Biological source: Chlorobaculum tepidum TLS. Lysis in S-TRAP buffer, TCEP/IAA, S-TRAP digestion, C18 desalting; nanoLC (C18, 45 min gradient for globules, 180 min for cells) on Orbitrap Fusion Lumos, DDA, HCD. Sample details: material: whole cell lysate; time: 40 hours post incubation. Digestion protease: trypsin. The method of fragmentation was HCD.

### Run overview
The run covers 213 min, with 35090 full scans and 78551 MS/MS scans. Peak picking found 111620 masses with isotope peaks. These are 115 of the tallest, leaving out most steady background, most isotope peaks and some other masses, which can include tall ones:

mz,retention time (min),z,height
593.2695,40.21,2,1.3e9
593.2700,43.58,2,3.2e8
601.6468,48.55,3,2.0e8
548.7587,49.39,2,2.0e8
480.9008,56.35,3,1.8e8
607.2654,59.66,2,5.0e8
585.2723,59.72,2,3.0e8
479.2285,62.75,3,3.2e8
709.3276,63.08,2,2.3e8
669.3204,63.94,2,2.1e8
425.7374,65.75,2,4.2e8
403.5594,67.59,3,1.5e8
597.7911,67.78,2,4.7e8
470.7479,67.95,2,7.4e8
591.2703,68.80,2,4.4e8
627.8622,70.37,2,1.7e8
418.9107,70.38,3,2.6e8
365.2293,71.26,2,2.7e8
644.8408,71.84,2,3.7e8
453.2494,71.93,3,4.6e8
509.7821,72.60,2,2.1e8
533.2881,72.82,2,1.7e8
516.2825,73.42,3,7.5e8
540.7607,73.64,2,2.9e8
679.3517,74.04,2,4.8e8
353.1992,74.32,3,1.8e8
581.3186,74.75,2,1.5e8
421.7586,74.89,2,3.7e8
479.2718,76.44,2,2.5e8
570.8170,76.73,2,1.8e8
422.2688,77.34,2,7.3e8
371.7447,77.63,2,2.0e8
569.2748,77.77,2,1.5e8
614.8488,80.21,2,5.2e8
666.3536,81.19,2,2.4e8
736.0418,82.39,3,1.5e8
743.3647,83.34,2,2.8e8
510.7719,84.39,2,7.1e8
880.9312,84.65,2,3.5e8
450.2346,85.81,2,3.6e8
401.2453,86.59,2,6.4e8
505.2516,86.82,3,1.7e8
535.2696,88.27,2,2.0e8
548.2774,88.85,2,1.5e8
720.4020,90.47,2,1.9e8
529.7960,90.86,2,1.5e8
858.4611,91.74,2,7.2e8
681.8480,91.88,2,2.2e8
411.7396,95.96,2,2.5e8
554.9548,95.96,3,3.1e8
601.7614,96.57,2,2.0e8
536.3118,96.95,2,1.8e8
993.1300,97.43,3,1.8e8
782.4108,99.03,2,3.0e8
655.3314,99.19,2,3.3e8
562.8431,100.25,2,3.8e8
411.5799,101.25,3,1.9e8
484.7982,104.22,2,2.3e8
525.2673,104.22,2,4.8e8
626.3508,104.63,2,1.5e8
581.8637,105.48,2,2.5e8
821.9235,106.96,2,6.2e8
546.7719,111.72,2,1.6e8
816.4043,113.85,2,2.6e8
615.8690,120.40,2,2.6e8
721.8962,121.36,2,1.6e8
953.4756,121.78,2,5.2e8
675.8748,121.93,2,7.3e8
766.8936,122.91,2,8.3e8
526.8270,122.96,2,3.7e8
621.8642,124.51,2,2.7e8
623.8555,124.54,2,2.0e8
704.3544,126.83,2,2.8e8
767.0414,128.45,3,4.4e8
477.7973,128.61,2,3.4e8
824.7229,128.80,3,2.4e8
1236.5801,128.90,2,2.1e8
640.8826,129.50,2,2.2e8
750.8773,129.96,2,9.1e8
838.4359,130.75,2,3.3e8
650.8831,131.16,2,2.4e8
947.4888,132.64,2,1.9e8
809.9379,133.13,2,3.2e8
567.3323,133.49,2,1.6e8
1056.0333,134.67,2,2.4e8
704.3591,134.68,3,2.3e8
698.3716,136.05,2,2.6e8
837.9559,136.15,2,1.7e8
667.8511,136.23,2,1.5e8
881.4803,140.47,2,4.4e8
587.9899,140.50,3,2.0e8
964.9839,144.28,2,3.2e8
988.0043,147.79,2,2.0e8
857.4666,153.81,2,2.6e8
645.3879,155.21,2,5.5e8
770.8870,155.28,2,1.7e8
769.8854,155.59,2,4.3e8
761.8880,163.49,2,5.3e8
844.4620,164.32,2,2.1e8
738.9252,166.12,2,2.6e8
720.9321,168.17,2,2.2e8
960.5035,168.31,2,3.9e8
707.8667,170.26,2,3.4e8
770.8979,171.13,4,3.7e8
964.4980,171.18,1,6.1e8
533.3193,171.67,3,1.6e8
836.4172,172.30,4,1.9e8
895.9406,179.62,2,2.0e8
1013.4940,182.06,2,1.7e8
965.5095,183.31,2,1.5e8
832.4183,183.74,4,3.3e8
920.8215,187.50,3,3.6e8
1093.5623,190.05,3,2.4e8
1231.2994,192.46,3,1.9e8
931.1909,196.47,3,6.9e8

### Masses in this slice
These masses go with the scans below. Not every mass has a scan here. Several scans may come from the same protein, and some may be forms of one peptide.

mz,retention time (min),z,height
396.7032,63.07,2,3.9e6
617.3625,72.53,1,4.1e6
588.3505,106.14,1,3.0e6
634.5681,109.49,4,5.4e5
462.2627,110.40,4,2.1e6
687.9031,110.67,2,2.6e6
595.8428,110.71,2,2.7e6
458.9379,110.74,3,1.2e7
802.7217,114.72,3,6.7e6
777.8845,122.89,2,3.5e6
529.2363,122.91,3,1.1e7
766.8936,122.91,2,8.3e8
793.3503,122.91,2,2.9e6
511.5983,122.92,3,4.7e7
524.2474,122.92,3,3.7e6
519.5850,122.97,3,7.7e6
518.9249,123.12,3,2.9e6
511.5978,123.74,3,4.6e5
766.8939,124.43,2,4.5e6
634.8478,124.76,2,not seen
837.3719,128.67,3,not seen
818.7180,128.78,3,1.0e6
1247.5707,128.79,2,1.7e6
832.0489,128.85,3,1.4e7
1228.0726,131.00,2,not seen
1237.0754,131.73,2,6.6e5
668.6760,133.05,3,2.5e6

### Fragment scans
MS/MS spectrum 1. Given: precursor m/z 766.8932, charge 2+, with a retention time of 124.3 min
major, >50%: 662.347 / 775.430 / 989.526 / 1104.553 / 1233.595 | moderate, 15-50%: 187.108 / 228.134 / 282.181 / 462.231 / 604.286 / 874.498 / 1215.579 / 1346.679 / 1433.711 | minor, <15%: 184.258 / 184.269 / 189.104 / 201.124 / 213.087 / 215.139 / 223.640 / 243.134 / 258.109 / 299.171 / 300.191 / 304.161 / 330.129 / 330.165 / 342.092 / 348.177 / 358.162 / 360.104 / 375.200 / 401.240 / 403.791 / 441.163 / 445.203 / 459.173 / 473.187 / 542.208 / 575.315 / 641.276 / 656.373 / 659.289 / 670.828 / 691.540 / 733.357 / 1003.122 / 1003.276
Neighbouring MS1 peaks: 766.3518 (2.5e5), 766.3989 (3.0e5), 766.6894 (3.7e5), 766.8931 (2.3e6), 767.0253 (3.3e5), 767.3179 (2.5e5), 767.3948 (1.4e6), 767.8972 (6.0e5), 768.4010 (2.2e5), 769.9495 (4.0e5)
Marked peaks: [(187.108, "b2"), (201.124, "internal-SI"), (215.139, "internal-IE-CO"), (243.134, "internal-IE"), (282.181, "b3-H2O"), (300.191, "b3"), (304.161, "y2"), (330.129, "internal-DDV"), (330.165, "internal-SIE"), (342.092, "internal-EDD-H2O"), (358.162, "internal-IED"), (360.104, "internal-EDD"), (375.200, "y3"), (401.240, "internal-ISIS"), (445.203, "y4-NH3"), (459.173, "internal-EDDV"), (462.231, "y4"), (473.187, "internal-IEDD"), (575.315, "y5"), (641.276, "b6-H2O"), (659.289, "b6"), (662.347, "y6"), (775.430, "y7"), (874.498, "y8"), (989.526, "y9"), (1104.553, "y10"), (1215.579, "y11-H2O"), (1233.595, "y11"), (1346.679, "y12"), (1433.711, "y13")]
Candidates, best first: {"VSIEDDVISISAER": "99%"}

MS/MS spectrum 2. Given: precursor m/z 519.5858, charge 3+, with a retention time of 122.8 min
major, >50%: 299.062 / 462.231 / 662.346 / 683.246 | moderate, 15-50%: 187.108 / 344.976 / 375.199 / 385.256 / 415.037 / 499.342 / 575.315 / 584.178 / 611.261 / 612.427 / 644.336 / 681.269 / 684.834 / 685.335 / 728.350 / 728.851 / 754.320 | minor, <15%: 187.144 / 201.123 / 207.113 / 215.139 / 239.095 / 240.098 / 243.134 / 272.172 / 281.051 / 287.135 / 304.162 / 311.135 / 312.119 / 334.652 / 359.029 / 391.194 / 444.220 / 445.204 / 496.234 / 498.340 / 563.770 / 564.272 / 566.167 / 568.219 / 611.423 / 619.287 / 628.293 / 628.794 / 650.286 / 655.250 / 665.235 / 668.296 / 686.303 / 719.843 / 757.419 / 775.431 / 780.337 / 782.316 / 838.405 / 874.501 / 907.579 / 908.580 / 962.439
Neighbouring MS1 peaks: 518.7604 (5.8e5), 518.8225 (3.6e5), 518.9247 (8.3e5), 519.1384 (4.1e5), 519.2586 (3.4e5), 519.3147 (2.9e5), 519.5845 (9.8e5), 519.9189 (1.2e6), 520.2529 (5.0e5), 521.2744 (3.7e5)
Against scan 1, the neutral mass is about 23.96 Da heavier. The peaks in common include that scan's b2, y2, y3, y4, y5, y6, y7 and y8. Shifted by that mass: scan 1's b6 to 683.246.
Marked peaks: [(187.108, "b2"), (287.135, "y2-NH3"), (304.162, "y2"), (375.199, "y3"), (444.220, "y4-H2O"), (445.204, "y4-NH3"), (462.231, "y4"), (568.219, "b5"), (575.315, "y5"), (644.336, "y6-H2O"), (655.250, "a6"), (662.346, "y6"), (665.235, "b6-H2O"), (683.246, "b6"), (754.320, "a7"), (757.419, "y7-H2O"), (775.431, "y7"), (782.316, "b7"), (874.501, "y8")]
Candidates, best first: {"VSIEDDVISISAER and an aluminium ion in place of three protons (+23.958 Da), position not fixed by the fragments": "90%"}

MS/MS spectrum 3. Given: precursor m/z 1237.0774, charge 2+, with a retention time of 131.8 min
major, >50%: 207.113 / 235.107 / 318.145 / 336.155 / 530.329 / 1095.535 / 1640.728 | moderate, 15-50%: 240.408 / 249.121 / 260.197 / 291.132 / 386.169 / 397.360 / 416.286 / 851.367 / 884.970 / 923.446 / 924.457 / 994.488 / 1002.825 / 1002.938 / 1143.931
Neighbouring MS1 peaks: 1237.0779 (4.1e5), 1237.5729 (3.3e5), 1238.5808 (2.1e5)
Marked peaks: [(207.113, "a2"), (235.107, "b2"), (249.121, "internal-FT"), (260.197, "y2"), (318.145, "b3-H2O"), (336.155, "b3"), (386.169, "internal-GDNV"), (416.286, "y4"), (530.329, "y5"), (923.446, "y8"), (924.457, "y8 iso1"), (994.488, "y9"), (1095.535, "y10")]
Candidates, best first: {"SFTIGDNVDSDNITAN[Deamidated]YDNGVLK": "60%", "SFTIGDNVDSDNITANYDN[Deamidated]GVLK": "25%"}
The peaks do not settle the modification site.

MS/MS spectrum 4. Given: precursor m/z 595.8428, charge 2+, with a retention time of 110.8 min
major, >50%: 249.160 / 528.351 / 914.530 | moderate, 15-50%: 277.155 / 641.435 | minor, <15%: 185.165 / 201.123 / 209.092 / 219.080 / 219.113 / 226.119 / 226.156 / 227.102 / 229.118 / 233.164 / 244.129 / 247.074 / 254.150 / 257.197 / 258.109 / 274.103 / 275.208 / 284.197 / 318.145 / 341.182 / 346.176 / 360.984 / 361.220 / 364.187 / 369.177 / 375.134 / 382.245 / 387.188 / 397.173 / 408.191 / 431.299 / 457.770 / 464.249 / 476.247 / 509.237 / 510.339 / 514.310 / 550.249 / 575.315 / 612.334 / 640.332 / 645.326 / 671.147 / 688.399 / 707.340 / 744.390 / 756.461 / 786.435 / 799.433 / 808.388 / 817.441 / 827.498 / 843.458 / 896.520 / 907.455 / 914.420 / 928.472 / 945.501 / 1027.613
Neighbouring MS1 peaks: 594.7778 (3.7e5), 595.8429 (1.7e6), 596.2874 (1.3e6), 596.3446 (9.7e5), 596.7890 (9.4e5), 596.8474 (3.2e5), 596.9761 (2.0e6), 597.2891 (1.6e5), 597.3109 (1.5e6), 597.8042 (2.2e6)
Marked peaks: [(201.123, "internal-LS"), (229.118, "internal-DI"), (249.160, "a2"), (254.150, "internal-PGV"), (257.197, "y2-H2O"), (274.103, "internal-SAD"), (275.208, "y2"), (277.155, "b2"), (346.176, "b3-H2O"), (364.187, "b3"), (382.245, "internal-PGVK"), (387.188, "internal-LSAD"), (431.299, "y4"), (457.770, "y9^2"), (514.310, "y10^2"), (528.351, "y5"), (550.249, "b5"), (641.435, "y6"), (645.326, "b6-H2O"), (756.461, "y7"), (827.498, "y8"), (896.520, "y9-H2O"), (914.530, "y9"), (1027.613, "y10")]
Candidates, best first: {"YLSADIPGVKK": "99%"}

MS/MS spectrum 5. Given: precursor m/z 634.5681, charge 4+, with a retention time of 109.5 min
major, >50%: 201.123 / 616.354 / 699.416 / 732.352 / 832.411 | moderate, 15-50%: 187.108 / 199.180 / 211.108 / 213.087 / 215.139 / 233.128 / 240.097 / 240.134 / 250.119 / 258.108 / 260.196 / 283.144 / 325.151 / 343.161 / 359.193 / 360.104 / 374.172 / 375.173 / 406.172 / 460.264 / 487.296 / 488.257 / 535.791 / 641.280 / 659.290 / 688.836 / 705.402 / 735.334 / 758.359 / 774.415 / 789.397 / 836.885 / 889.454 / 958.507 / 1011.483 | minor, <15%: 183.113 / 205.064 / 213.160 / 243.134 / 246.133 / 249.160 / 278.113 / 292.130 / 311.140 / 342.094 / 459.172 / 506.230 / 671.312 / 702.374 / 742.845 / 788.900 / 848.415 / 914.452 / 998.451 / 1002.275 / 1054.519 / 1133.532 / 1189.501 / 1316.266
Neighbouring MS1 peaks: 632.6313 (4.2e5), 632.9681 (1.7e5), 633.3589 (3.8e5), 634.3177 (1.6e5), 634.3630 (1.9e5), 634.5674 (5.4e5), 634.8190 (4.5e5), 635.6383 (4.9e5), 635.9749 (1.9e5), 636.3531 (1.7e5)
Marked peaks: [(187.108, "b2"), (641.280, "b6-H2O"), (659.290, "b6"), (688.836, "y11^2"), (732.352, "y12^2"), (758.359, "b7"), (788.900, "y13^2"), (789.397, "y13^2 iso1"), (832.411, "y14^2")]
Candidates, best first: {"VSIEDDVISISAERTQEEEEKK via the M+1 peak": "90%"}

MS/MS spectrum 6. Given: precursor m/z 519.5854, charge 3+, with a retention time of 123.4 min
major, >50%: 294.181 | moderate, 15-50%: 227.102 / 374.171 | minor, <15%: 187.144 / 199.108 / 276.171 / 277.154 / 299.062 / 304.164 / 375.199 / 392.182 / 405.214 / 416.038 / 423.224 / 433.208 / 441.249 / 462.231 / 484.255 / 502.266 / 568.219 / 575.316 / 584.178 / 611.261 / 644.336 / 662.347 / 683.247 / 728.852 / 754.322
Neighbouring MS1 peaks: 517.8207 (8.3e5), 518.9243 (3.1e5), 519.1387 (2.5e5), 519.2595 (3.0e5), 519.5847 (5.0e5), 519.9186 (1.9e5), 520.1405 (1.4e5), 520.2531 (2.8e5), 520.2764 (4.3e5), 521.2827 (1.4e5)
Marked peaks: [(304.164, "y2"), (375.199, "y3"), (462.231, "y4"), (568.219, "b5"), (575.316, "y5"), (644.336, "y6-H2O"), (662.347, "y6"), (683.247, "b6")]
Candidates, best first: {"VSIEDDVISISAER with an aluminium ion in place of three protons (+23.958 Da) (unlocalised)": "40%"}

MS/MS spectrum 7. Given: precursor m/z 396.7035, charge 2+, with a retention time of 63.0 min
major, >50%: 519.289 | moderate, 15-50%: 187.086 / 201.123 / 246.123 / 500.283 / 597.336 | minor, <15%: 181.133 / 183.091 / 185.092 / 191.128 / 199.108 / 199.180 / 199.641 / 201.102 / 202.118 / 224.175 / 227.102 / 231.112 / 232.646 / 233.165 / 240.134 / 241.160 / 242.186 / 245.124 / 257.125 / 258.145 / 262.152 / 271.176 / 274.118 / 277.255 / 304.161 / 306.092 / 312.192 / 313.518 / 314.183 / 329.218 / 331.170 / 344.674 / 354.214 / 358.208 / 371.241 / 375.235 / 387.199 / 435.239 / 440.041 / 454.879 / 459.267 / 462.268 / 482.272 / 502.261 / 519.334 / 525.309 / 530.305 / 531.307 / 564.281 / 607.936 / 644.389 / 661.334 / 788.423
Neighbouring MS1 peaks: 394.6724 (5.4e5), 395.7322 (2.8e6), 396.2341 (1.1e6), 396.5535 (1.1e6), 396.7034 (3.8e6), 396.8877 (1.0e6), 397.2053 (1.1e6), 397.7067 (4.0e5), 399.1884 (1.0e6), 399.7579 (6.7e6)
Marked peaks: [(201.123, "internal-SL"), (240.134, "internal-GSL-H2O"), (245.124, "y2-NH3"), (246.123, "a2"), (258.145, "internal-GSL"), (262.152, "y2"), (274.118, "b2"), (344.674, "y6-NH3^2"), (358.208, "y3-NH3"), (375.235, "y3"), (462.268, "y4"), (502.261, "y5-NH3"), (519.289, "y5")]
Candidates, best first: {"SWGSLSR": "98%"}
Probably mixed in: KLSPTPEM[Oxidation]IR [z=3] - b2 242.186, b3 329.218, y3 435.239, y4 564.281, y5 661.334

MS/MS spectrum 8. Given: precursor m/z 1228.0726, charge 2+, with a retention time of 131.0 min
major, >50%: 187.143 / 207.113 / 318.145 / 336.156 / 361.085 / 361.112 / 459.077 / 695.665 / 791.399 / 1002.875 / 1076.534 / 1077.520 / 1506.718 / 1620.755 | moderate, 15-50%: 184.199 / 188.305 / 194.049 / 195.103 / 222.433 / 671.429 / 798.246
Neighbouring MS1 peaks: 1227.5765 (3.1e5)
Marked peaks: [(207.113, "a2"), (318.145, "b3-H2O"), (336.156, "b3"), (791.399, "y7"), (1077.520, "y10"), (1506.718, "y14")]
Candidates, best first: {"SFTIGDNVDSDNITANYDN[Ammonia-loss]GVLK": "30%"}

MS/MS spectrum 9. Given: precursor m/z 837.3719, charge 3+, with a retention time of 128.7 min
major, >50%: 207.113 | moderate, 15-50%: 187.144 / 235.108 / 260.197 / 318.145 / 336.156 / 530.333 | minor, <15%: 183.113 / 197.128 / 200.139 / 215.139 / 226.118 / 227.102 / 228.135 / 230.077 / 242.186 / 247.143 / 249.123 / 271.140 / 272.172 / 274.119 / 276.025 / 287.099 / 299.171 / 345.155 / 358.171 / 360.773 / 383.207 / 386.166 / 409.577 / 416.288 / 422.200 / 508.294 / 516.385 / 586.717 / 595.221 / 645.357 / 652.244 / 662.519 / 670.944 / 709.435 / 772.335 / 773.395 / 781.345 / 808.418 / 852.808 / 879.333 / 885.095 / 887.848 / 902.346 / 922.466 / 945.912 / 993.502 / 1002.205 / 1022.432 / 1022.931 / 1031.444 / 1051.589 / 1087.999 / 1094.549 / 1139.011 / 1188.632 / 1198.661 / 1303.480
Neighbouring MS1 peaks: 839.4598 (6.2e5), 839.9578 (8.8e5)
Marked peaks: [(187.144, "internal-TI-CO"), (197.128, "internal-TI-H2O"), (200.139, "internal-NI-CO"), (207.113, "a2"), (215.139, "internal-TI"), (228.135, "internal-NI"), (230.077, "internal-DN"), (235.108, "b2"), (242.186, "y2-H2O"), (249.123, "internal-FT"), (260.197, "y2"), (271.140, "internal-NGV"), (287.099, "internal-GDN"), (318.145, "b3-H2O"), (336.156, "b3"), (386.166, "internal-GDNV"), (416.288, "y4"), (530.333, "y5"), (645.357, "y6"), (772.335, "y14-H2O^2"), (781.345, "y14^2"), (808.418, "y7"), (922.466, "y8"), (993.502, "y9"), (1022.432, "y19-H2O^2"), (1022.931, "y19-NH3^2"), (1031.444, "y19^2"), (1094.549, "y10"), (1303.480, "b12")]
Candidates, best first: {"SFTIGDNVDSDNITANYDNGVLK, carrying a calcium ion in place of two protons (+37.947 Da) at an undetermined site": "90%"}

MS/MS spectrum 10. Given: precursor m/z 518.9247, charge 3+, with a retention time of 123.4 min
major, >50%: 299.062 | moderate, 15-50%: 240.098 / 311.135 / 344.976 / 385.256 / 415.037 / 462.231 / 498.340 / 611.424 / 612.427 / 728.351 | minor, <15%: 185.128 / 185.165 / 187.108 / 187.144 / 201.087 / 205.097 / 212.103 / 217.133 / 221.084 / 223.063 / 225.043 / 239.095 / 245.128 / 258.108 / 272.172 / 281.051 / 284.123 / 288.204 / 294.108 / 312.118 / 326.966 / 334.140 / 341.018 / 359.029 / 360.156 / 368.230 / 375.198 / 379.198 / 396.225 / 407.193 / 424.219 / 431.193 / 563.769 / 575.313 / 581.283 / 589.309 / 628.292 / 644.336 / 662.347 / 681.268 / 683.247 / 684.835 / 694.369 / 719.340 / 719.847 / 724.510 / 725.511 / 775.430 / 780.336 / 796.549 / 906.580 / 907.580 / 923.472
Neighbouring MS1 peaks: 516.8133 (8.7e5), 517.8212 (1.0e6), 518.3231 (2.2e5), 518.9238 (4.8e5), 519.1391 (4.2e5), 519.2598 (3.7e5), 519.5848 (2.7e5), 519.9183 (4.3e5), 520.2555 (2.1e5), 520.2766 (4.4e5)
Relative to scan 1, the neutral mass is about 21.98 Da heavier. Recurring here: scan 1's b2, y3, y4, y5, y6 and y7. Moved by the same mass: scan 1's b6 to 681.268.
Marked peaks: [(187.108, "b2"), (375.198, "y3"), (462.231, "y4"), (563.769, "y10^2"), (575.313, "y5"), (628.292, "y11^2"), (644.336, "y6-H2O"), (662.347, "y6"), (681.268, "b6"), (684.835, "y12^2"), (719.340, "y13-H2O^2"), (719.847, "y13-H2O^2 iso1"), (728.351, "y13^2"), (775.430, "y7"), (780.336, "b7")]
Candidates, best first: {"VSIEDDVISISAER plus a sodium ion in place of a proton (+21.982 Da), site not determined": "90%"}

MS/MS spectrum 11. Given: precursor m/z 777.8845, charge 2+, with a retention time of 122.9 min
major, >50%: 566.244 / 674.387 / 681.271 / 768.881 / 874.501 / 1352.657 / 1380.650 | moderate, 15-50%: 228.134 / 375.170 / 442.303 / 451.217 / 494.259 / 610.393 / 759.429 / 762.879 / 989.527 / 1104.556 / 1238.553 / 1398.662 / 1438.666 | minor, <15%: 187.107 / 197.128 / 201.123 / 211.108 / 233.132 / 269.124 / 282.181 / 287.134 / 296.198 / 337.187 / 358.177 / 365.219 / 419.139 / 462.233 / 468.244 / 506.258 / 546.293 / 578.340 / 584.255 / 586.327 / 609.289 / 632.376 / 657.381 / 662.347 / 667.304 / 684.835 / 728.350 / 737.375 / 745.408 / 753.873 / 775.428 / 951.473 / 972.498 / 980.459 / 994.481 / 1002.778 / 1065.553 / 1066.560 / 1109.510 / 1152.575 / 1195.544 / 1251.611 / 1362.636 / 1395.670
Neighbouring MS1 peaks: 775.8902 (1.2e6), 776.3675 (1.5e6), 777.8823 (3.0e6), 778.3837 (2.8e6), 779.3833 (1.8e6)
The same neutral mass as scan 10, at another charge. A modification may sit on another residue here, which would move the fragments between the two sites. Shared peaks include that scan's b2, b6, y4, y6, y7, y12^2 and y13^2.
Marked peaks: [(187.107, "b2"), (201.123, "internal-SI"), (282.181, "b3-H2O"), (287.134, "y2-NH3"), (358.177, "y3-NH3"), (451.217, "b4"), (462.233, "y4"), (566.244, "b5"), (662.347, "y6"), (681.271, "b6"), (684.835, "y12^2"), (728.350, "y13^2"), (768.881, "prec-H2O^2"), (775.428, "y7"), (874.501, "y8"), (972.498, "y9-NH3"), (980.459, "b9"), (989.527, "y9"), (1104.556, "y10"), (1238.553, "y11-NH3"), (1251.611, "b12"), (1352.657, "a13"), (1362.636, "b13-H2O"), (1380.650, "b13"), (1438.666, "y13-NH3")]
Candidates, best first: {"VSIEDDVISISAER, carrying a sodium ion in place of a proton (+21.982 Da) at an undetermined site": "90%"}

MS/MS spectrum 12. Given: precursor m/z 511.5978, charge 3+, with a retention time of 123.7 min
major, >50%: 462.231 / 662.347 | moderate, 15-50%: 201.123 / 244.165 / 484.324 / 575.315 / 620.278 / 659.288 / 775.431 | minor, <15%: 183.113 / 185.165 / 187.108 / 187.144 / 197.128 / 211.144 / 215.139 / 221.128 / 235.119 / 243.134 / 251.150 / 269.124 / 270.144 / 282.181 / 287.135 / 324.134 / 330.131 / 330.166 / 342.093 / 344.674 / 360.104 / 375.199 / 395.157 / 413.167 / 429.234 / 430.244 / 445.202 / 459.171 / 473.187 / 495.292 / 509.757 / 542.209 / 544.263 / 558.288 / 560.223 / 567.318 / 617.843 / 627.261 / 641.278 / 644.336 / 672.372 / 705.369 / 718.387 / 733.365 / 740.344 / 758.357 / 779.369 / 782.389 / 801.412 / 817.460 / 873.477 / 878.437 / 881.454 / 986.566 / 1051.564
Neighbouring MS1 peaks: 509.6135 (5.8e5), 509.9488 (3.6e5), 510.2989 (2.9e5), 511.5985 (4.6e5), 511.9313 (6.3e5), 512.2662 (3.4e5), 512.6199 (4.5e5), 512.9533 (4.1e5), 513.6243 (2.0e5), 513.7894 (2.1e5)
Same neutral mass as scan 1, in a different charge state. Recurring here: that scan's b2, b6, y3, y4, y5, y6 and y7.
Marked peaks: [(183.113, "internal-SI-H2O"), (187.108, "b2"), (201.123, "internal-SI"), (215.139, "internal-IE-CO"), (243.134, "internal-IE"), (282.181, "b3-H2O"), (287.135, "y2-NH3"), (330.131, "internal-DDV"), (330.166, "internal-SIE"), (342.093, "internal-EDD-H2O"), (360.104, "internal-EDD"), (375.199, "y3"), (429.234, "b4"), (445.202, "y4-NH3"), (459.171, "internal-EDDV"), (462.231, "y4"), (473.187, "internal-IEDD"), (544.263, "b5"), (558.288, "y5-NH3"), (575.315, "y5"), (641.278, "b6-H2O"), (644.336, "y6-H2O"), (659.288, "b6"), (662.347, "y6"), (740.344, "b7-H2O"), (758.357, "b7"), (775.431, "y7")]
Candidates, best first: {"VSIEDDVISISAER": "99%"}

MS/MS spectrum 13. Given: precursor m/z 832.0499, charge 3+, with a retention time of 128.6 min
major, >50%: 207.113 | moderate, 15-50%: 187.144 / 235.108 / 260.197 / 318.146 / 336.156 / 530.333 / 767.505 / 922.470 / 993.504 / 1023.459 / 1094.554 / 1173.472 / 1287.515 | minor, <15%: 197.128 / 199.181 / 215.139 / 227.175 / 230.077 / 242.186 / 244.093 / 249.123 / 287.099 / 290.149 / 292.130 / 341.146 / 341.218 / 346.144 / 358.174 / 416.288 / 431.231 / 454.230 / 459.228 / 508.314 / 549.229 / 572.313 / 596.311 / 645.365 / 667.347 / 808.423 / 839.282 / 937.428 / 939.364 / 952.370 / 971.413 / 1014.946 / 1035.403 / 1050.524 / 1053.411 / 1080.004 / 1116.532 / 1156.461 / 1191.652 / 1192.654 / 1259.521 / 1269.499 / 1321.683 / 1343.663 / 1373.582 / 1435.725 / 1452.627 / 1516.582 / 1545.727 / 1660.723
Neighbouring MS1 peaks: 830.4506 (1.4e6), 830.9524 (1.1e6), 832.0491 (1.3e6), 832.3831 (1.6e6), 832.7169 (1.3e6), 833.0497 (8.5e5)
Relative to scan 9, the neutral mass is about 15.97 Da lighter. Shared peaks include that scan's y2, y4, y5, y6, y7, y8, y9 and y10. Moved by the same mass, divided by the ion's charge: that scan's b12 to 1287.515, y19^2 to 1023.459.
Marked peaks: [(187.144, "internal-TI-CO"), (197.128, "internal-TI-H2O"), (207.113, "a2"), (215.139, "internal-TI"), (230.077, "internal-DN"), (235.108, "b2"), (242.186, "y2-H2O"), (249.123, "internal-FT"), (260.197, "y2"), (287.099, "internal-GDN"), (318.146, "b3-H2O"), (336.156, "b3"), (416.288, "y4"), (431.231, "b4-H2O"), (530.333, "y5"), (645.365, "y6"), (808.423, "y7"), (922.470, "y8"), (937.428, "y17^2"), (993.504, "y9"), (1014.946, "y19-NH3^2"), (1023.459, "y19^2"), (1080.004, "y20^2"), (1094.554, "y10"), (1173.472, "b11"), (1259.521, "a12"), (1269.499, "b12-H2O"), (1287.515, "b12"), (1321.683, "y12"), (1545.727, "y14")]
Candidates, best first: {"SFTIGDNVDSDNITANYDNGVLK with a sodium ion in place of a proton (+21.982 Da) (unlocalised)": "90%"}

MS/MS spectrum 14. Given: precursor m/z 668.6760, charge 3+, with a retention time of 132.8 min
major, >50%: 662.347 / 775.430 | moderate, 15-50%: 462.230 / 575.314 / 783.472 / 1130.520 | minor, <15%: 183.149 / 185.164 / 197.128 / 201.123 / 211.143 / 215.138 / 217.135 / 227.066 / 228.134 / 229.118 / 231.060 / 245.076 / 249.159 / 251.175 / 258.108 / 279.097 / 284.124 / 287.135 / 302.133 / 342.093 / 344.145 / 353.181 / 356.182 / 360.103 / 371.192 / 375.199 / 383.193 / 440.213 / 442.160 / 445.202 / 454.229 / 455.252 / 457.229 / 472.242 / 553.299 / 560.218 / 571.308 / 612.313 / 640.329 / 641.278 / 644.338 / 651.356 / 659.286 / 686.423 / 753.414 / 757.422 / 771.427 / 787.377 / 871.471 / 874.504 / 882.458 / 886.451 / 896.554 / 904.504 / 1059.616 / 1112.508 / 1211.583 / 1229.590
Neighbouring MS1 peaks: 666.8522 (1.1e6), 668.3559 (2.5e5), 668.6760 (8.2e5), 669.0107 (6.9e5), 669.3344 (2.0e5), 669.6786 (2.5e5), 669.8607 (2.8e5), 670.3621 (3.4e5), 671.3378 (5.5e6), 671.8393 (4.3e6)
Against scan 1, the neutral mass is about 471.23 Da heavier. Shared peaks include scan 1's y3, y4, y5, y6, y7 and y8. Moved by the same mass: that scan's b3 to 771.427 (b7 here), b6 to 1130.520 (b10 here).
Marked peaks: [(201.123, "internal-SI"), (227.066, "b2-H2O"), (231.060, "internal-DD"), (245.076, "b2"), (287.135, "y2-NH3"), (342.093, "internal-EDD-H2O"), (344.145, "b3"), (360.103, "internal-EDD"), (375.199, "y3"), (445.202, "y4-NH3"), (454.229, "b4-H2O"), (462.230, "y4"), (472.242, "b4"), (553.299, "b5-H2O"), (571.308, "b5"), (575.314, "y5"), (640.329, "b6-H2O"), (644.338, "y6-H2O"), (662.347, "y6"), (753.414, "b7-H2O"), (757.422, "y7-H2O"), (771.427, "b7"), (775.430, "y7"), (871.471, "y16-H2O^2"), (874.504, "y8"), (882.458, "b8-H2O"), (1112.508, "b10-H2O"), (1130.520, "b10"), (1211.583, "b11-H2O"), (1229.590, "b11")]
Candidates, best first: {"EDVKVSIEDDVISISAER": "99%"}
Probably mixed in: YDYLPSTIIPR [z=2] - b2 279.097, b3 442.160, y6 686.423, y7 783.472, y8 896.554, y9 1059.616

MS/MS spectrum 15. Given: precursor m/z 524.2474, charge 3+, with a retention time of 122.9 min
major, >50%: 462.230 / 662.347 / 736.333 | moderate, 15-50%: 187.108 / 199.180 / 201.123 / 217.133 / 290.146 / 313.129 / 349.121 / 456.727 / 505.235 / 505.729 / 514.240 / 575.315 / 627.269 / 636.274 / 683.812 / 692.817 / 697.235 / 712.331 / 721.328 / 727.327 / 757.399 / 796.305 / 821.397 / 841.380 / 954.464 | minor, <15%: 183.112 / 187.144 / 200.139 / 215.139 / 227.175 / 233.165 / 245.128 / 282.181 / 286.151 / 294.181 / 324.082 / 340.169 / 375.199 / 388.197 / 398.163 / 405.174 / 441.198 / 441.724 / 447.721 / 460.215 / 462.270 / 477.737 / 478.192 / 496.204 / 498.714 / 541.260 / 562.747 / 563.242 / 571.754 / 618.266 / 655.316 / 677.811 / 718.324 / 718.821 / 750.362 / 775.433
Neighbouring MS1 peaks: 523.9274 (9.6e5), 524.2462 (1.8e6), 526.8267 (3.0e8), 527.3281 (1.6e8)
Compared with scan 1, this peptide measures about 37.95 Da heavier. Recurring here: scan 1's b2, y3, y4, y5, y6 and y7. Moved by the same mass: that scan's b6 to 697.235.
Marked peaks: [(183.112, "internal-SI-H2O"), (187.108, "b2"), (201.123, "internal-SI"), (282.181, "b3-H2O"), (286.151, "y2-H2O"), (375.199, "y3"), (462.230, "y4"), (505.235, "y9-H2O^2"), (505.729, "y9-NH3^2"), (514.240, "y9^2"), (562.747, "y10-H2O^2"), (563.242, "y10-NH3^2"), (571.754, "y10^2"), (575.315, "y5"), (627.269, "y11-H2O^2"), (636.274, "y11^2"), (662.347, "y6"), (683.812, "y12-H2O^2"), (692.817, "y12^2"), (697.235, "b6"), (727.327, "y13-H2O^2"), (736.333, "y13^2"), (775.433, "y7"), (796.305, "b7")]
Candidates, best first: {"VSIEDDVISISAER with a calcium ion in place of two protons (+37.947 Da) (unlocalised)": "90%"}

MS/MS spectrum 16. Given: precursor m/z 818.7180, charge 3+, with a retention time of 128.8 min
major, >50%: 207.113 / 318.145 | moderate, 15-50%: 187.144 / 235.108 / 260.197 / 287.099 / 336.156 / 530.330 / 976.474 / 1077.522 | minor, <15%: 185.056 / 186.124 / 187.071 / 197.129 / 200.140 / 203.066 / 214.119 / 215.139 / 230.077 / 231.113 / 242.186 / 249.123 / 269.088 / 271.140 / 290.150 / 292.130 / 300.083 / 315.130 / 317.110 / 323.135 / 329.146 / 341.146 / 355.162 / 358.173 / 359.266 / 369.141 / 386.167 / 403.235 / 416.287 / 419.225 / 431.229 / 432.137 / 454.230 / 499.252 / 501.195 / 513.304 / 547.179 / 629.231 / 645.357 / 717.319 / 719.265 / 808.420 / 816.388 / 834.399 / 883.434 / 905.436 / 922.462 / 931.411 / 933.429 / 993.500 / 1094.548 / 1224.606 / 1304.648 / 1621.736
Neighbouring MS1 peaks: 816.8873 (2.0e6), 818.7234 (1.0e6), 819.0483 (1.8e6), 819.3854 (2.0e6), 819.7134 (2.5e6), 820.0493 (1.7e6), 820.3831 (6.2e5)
Marked peaks: none
Candidates, best first: unidentified

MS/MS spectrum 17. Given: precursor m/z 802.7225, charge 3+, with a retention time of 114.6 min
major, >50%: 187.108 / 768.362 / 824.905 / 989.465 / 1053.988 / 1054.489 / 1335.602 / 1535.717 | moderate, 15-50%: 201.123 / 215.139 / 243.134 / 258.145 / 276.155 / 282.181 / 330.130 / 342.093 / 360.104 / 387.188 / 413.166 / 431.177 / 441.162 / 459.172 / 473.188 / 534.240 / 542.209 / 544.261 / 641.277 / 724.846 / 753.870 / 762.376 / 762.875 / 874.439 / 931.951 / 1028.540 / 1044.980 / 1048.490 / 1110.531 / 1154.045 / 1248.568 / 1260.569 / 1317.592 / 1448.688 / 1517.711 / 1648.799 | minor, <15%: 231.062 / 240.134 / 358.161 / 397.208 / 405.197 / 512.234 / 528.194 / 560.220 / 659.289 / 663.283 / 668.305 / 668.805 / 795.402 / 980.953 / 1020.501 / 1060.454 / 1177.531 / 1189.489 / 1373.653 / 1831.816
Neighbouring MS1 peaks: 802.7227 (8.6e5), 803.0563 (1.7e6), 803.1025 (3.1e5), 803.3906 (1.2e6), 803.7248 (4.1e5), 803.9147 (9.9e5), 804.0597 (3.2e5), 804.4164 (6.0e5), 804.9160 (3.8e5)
Against scan 1, the neutral mass is about 873.37 Da heavier. Recurring here: scan 1's b2 and b6. Shifted by that mass: scan 1's y2 to 1177.531 (y9 here), y3 to 1248.568 (y10 here), y4 to 1335.602 (y11 here), y5 to 1448.688 (y12 here), y6 to 1535.717 (y13 here).
Marked peaks: [(187.108, "b2"), (201.123, "internal-SI"), (215.139, "internal-IE-CO"), (231.062, "internal-DD"), (243.134, "internal-IE"), (258.145, "y2-H2O"), (276.155, "y2"), (282.181, "b3-H2O"), (330.130, "internal-DDV"), (342.093, "internal-EDD-H2O"), (358.161, "internal-IED"), (360.104, "internal-EDD"), (387.188, "y3-H2O"), (405.197, "y3"), (459.172, "internal-EDDV"), (473.188, "internal-IEDD"), (534.240, "y4"), (544.261, "b5"), (641.277, "b6-H2O"), (659.289, "b6"), (663.283, "y5"), (668.305, "y11^2"), (668.805, "y11^2 iso1"), (724.846, "y12^2"), (768.362, "y13^2"), (824.905, "y14^2"), (874.439, "y15^2"), (931.951, "y16^2"), (980.953, "y17-NH3^2"), (989.465, "y17^2"), (1044.980, "y18-H2O^2"), (1048.490, "y8"), (1053.988, "y18^2"), (1054.489, "y18^2 iso1"), (1110.531, "y19^2"), (1154.045, "y20^2"), (1177.531, "y9"), (1248.568, "y10"), (1317.592, "y11-H2O"), (1335.602, "y11"), (1448.688, "y12"), (1517.711, "y13-H2O"), (1535.717, "y13"), (1648.799, "y14")]
Candidates, best first: {"VSIEDDVISISAERTQEEEEK": "99%"}

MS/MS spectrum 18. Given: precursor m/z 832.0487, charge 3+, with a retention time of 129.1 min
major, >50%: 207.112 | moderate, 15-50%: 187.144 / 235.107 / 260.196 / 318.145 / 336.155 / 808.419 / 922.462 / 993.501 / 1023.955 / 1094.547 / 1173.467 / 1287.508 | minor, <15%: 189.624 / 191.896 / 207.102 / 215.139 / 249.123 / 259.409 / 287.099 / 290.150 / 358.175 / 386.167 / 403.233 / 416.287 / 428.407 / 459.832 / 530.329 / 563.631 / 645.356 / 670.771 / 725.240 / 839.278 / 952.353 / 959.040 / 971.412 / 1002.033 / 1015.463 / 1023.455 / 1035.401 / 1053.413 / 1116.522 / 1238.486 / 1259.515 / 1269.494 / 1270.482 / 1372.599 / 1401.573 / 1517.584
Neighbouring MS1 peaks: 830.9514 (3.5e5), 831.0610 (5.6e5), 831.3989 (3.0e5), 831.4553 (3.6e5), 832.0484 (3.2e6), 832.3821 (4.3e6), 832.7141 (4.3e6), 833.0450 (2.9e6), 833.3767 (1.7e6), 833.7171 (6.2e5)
Same precursor as scan 13. A modification may sit on another residue here, which would move the fragments between the two sites. Recurring here: scan 13's y4, y5, y6, y7, y8, y9, y10 and y19^2.
Marked peaks: [(187.144, "internal-TI-CO"), (207.112, "a2"), (215.139, "internal-TI"), (235.107, "b2"), (249.123, "internal-FT"), (260.196, "y2"), (287.099, "internal-DNG"), (318.145, "b3-H2O"), (336.155, "b3"), (386.167, "internal-DNGV"), (416.287, "y4"), (530.329, "y5"), (645.356, "y6"), (808.419, "y7"), (922.462, "y8"), (971.412, "b9"), (993.501, "y9"), (1023.455, "y19^2"), (1023.955, "y19^2 iso1"), (1094.547, "y10"), (1173.467, "b11"), (1259.515, "a12"), (1269.494, "b12-H2O"), (1270.482, "b12-NH3"), (1287.508, "b12")]
Candidates, best first: {"SFTIGDNVDSDNITANYDNGVLK, carrying a sodium ion in place of a proton (+21.982 Da) at an undetermined site": "90%"}

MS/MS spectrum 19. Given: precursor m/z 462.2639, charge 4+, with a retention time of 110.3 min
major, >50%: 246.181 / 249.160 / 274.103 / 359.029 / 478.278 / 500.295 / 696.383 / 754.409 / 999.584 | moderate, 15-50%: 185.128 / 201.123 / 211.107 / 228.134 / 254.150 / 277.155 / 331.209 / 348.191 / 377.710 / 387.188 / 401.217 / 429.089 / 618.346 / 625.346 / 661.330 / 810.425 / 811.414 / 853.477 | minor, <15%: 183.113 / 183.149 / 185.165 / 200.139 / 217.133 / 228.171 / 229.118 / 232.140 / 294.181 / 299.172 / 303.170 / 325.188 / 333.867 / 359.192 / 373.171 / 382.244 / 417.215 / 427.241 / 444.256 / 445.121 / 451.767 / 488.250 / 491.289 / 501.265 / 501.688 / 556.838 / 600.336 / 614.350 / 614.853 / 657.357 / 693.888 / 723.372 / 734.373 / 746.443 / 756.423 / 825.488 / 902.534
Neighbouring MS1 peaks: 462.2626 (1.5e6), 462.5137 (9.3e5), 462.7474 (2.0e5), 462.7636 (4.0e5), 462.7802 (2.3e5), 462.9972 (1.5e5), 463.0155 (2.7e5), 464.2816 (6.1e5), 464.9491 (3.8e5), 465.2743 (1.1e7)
Marked peaks: [(185.128, "b2"), (228.171, "y2-H2O"), (246.181, "y2"), (254.150, "internal-PGV"), (274.103, "internal-SAD"), (333.867, "y9^3"), (348.191, "b3"), (373.171, "internal-KED"), (382.244, "internal-PGVK"), (387.188, "internal-LSAD"), (451.767, "y8^2"), (491.289, "y9-H2O^2"), (500.295, "y9^2"), (501.265, "internal-KKED"), (556.838, "y10^2"), (600.336, "y5-H2O"), (614.350, "y11^2"), (614.853, "b12^2"), (618.346, "y5"), (734.373, "b7"), (746.443, "y6"), (902.534, "y8"), (999.584, "y9")]
Candidates, best first: {"AIYLSADIPGVKKEDVK": "99%"}
Probably mixed in: LNAFFVGR [z=2] - b2 228.134, y2 232.140, b3 299.172, y3 331.209, y4 478.278, y5 625.346, y6 696.383, y7 810.425

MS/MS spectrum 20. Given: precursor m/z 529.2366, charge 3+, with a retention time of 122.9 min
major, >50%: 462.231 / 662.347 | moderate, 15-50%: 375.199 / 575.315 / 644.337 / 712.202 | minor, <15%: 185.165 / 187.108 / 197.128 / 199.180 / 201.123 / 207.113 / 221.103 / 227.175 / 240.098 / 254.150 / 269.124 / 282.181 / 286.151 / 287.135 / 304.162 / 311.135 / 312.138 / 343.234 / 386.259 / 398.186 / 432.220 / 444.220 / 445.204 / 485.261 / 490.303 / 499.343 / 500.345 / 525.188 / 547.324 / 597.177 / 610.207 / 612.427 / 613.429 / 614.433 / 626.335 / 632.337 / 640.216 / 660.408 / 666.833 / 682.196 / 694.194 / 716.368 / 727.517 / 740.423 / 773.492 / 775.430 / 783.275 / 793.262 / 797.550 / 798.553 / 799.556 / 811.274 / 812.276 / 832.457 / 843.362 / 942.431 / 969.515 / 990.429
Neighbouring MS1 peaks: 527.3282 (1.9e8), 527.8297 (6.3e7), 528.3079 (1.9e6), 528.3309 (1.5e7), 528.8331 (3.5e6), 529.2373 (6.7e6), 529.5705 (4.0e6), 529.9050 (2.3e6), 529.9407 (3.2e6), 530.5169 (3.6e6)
Against scan 1, the neutral mass is about 52.92 Da heavier. The peaks in common include that scan's b2, y2, y3, y4, y5, y6 and y7. Moved by the same mass: that scan's b6 to 712.202.
Marked peaks: [(187.108, "b2"), (201.123, "internal-SI"), (282.181, "b3-H2O"), (286.151, "y2-H2O"), (287.135, "y2-NH3"), (304.162, "y2"), (375.199, "y3"), (444.220, "y4-H2O"), (445.204, "y4-NH3"), (462.231, "y4"), (575.315, "y5"), (644.337, "y6-H2O"), (662.347, "y6"), (694.194, "b6-H2O"), (712.202, "b6"), (775.430, "y7"), (783.275, "a7"), (793.262, "b7-H2O"), (811.274, "b7"), (812.276, "b7 iso1")]
Candidates, best first: {"VSIEDDVISISAER plus an iron(III) ion in place of three protons (+52.911 Da), site not determined": "90%"}

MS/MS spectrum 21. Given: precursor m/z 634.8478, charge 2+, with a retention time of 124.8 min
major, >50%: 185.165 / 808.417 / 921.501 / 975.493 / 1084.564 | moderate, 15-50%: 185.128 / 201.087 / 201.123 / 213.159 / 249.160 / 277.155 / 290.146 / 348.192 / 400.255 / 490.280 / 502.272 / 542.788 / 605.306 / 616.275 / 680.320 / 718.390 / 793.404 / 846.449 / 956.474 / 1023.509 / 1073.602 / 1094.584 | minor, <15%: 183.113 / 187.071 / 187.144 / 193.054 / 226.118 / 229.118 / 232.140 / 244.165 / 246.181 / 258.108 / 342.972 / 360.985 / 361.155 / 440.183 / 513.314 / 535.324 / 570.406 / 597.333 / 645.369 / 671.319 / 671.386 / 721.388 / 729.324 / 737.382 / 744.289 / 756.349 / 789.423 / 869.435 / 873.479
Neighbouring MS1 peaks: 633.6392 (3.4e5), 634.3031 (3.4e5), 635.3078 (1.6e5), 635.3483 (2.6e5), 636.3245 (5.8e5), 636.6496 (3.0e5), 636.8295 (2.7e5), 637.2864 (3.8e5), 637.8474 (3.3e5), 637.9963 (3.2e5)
Against scan 19, this peptide measures about 577.35 Da lighter. Recurring here: scan 19's b2, b3 and y2.
Marked peaks: [(185.128, "b2"), (246.181, "y2"), (348.192, "b3"), (400.255, "y4"), (542.788, "y10^2"), (721.388, "y7"), (756.349, "b7"), (808.417, "y8"), (869.435, "b8"), (921.501, "y9"), (1023.509, "b10"), (1084.564, "y10")]
Candidates, best first: {"AIYLSADIPGVK with a sodium ion in place of a proton (+21.982 Da) (unlocalised)": "90%"}

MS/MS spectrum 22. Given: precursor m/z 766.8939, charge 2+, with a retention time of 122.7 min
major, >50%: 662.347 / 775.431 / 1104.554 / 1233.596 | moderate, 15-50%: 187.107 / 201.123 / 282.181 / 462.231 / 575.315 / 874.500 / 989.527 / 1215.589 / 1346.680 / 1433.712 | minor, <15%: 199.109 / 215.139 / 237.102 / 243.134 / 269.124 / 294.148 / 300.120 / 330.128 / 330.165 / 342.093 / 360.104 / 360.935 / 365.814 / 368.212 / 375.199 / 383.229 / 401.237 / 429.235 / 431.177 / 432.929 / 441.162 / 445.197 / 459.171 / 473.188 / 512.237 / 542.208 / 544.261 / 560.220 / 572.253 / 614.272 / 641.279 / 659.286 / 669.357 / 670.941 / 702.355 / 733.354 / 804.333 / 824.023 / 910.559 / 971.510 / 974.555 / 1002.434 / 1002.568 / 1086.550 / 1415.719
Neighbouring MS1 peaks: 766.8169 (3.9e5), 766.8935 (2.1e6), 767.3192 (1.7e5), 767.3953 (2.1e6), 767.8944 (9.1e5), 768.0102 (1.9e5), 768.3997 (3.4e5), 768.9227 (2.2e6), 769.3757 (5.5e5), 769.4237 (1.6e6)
The same precursor as scan 1, but 2 min earlier. Recurring here: scan 1's y6, y7, y8, y9, y10, y11, y12 and y13.
Marked peaks: [(187.107, "b2"), (201.123, "internal-SI"), (215.139, "internal-IE-CO"), (243.134, "internal-IE"), (282.181, "b3-H2O"), (330.128, "internal-DDV"), (330.165, "internal-SIE"), (342.093, "internal-EDD-H2O"), (360.104, "internal-EDD"), (375.199, "y3"), (401.237, "a4"), (429.235, "b4"), (459.171, "internal-EDDV"), (462.231, "y4"), (473.188, "internal-IEDD"), (544.261, "b5"), (575.315, "y5"), (641.279, "b6-H2O"), (659.286, "b6"), (662.347, "y6"), (775.431, "y7"), (874.500, "y8"), (971.510, "y9-H2O"), (989.527, "y9"), (1086.550, "y10-H2O"), (1104.554, "y10"), (1215.589, "y11-H2O"), (1233.596, "y11"), (1346.680, "y12"), (1433.712, "y13")]
Candidates, best first: {"VSIEDDVISISAER": "99%"}

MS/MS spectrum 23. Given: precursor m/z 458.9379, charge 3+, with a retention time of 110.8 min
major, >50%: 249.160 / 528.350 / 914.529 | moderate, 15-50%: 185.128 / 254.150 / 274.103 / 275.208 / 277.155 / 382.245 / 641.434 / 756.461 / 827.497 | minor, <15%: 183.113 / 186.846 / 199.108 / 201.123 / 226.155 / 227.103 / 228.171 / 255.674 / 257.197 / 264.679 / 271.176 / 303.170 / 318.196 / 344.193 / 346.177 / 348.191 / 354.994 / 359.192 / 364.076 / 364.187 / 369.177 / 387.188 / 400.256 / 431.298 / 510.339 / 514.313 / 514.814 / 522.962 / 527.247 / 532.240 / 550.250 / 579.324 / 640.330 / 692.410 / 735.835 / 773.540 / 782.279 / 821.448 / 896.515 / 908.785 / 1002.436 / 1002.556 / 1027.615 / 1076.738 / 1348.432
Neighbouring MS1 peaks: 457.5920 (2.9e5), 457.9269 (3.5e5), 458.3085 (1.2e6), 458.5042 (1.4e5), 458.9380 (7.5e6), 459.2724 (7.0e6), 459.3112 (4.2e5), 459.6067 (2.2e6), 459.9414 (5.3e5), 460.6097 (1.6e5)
Relative to scan 4, this peptide measures about 184.12 Da heavier. The two peak together, so the shorter may have broken off the longer in the ion source. Recurring here: that scan's y4, y5, y6, y7, y8, y9, y10 and y10^2.
Marked peaks: [(183.113, "internal-LS-H2O"), (185.128, "b2"), (201.123, "internal-LS"), (228.171, "internal-VK"), (249.160, "internal-IY-CO"), (254.150, "internal-PGV"), (257.197, "y2-H2O"), (264.679, "y5^2"), (274.103, "internal-SAD"), (275.208, "y2"), (277.155, "internal-IY"), (346.177, "internal-YLS-H2O"), (348.191, "b3"), (364.187, "internal-YLS"), (382.245, "internal-PGVK"), (387.188, "internal-LSAD"), (431.298, "y4"), (514.313, "y10^2"), (514.814, "y10^2 iso1"), (528.350, "y5"), (641.434, "y6"), (756.461, "y7"), (827.497, "y8"), (896.515, "y9-H2O"), (914.529, "y9"), (1027.615, "y10")]
Candidates, best first: {"AIYLSADIPGVKK": "99%"}

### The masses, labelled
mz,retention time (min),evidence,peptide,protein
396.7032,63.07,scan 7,SWGSLSR,"Heat shock protein, Hsp20 family (Q8KB28)"
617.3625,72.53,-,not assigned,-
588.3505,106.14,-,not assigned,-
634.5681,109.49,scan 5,VSIEDDVISISAERTQEEEEKK via the M+1 peak,"Heat shock protein, Hsp20 family (Q8KB28)"
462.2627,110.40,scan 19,AIYLSADIPGVKKEDVK,"Heat shock protein, Hsp20 family (Q8KB28)"
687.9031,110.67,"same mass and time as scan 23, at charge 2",AIYLSADIPGVKK,"Heat shock protein, Hsp20 family (Q8KB28)"
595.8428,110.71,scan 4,YLSADIPGVKK,"Heat shock protein, Hsp20 family (Q8KB28)"
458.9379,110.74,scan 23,AIYLSADIPGVKK,"Heat shock protein, Hsp20 family (Q8KB28)"
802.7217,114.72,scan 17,VSIEDDVISISAERTQEEEEK,"Heat shock protein, Hsp20 family (Q8KB28)"
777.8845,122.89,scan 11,VSIEDDVISISAER + a sodium ion in place of a proton (+21.982 Da) (site open),"Heat shock protein, Hsp20 family (Q8KB28)"
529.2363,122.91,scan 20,"VSIEDDVISISAER and an iron(III) ion in place of three protons (+52.911 Da), position not fixed by the fragments","Heat shock protein, Hsp20 family (Q8KB28)"
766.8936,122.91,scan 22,VSIEDDVISISAER,"Heat shock protein, Hsp20 family (Q8KB28)"
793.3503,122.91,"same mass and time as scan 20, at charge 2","VSIEDDVISISAER, carrying an iron(III) ion in place of three protons (+52.911 Da) at an undetermined site","Heat shock protein, Hsp20 family (Q8KB28)"
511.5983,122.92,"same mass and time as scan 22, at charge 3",VSIEDDVISISAER,"Heat shock protein, Hsp20 family (Q8KB28)"
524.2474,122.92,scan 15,"VSIEDDVISISAER, carrying a calcium ion in place of two protons (+37.947 Da) at an undetermined site","Heat shock protein, Hsp20 family (Q8KB28)"
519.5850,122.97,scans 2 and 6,VSIEDDVISISAER with an aluminium ion in place of three protons (+23.958 Da) (unlocalised),"Heat shock protein, Hsp20 family (Q8KB28)"
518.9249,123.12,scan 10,"VSIEDDVISISAER, carrying a sodium ion in place of a proton (+21.982 Da) at an undetermined site","Heat shock protein, Hsp20 family (Q8KB28)"
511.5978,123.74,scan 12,VSIEDDVISISAER,"Heat shock protein, Hsp20 family (Q8KB28)"
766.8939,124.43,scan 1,VSIEDDVISISAER,"Heat shock protein, Hsp20 family (Q8KB28)"
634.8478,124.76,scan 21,AIYLSADIPGVK with a sodium ion in place of a proton (+21.982 Da) (unlocalised),"Heat shock protein, Hsp20 family (Q8KB28)"
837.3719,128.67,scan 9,"SFTIGDNVDSDNITANYDNGVLK, carrying a calcium ion in place of two protons (+37.947 Da) at an undetermined site","Heat shock protein, Hsp20 family (Q8KB28)"
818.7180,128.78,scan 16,not assigned,-
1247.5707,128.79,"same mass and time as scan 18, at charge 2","SFTIGDNVDSDNITANYDNGVLK plus a sodium ion in place of a proton (+21.982 Da), site not determined","Heat shock protein, Hsp20 family (Q8KB28)"
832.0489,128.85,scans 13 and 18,"SFTIGDNVDSDNITANYDNGVLK and a sodium ion in place of a proton (+21.982 Da), position not fixed by the fragments","Heat shock protein, Hsp20 family (Q8KB28)"
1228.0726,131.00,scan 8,SFTIGDNVDSDNITANYDN[Ammonia-loss]GVLK (only a guess),"Heat shock protein, Hsp20 family (Q8KB28), if the peptide is right"
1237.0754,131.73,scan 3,SFTIGDNVDSDNITAN[Deamidated]YDNGVLK (site uncertain),"Heat shock protein, Hsp20 family (Q8KB28)"
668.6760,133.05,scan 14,EDVKVSIEDDVISISAER,"Heat shock protein, Hsp20 family (Q8KB28)"

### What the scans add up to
- Scans 1, 2, 3, 4, 5, 7, 9, 10, 11, 12, 13, 14, 15, 17, 18, 19, 20, 21, 22 and 23: 10 peptides of Heat shock protein, Hsp20 family (CT1970, Q8KB28). These scans cover residues 47-85 and 94-123 of its 142 residues. Scans 6 and 8 may belong here too.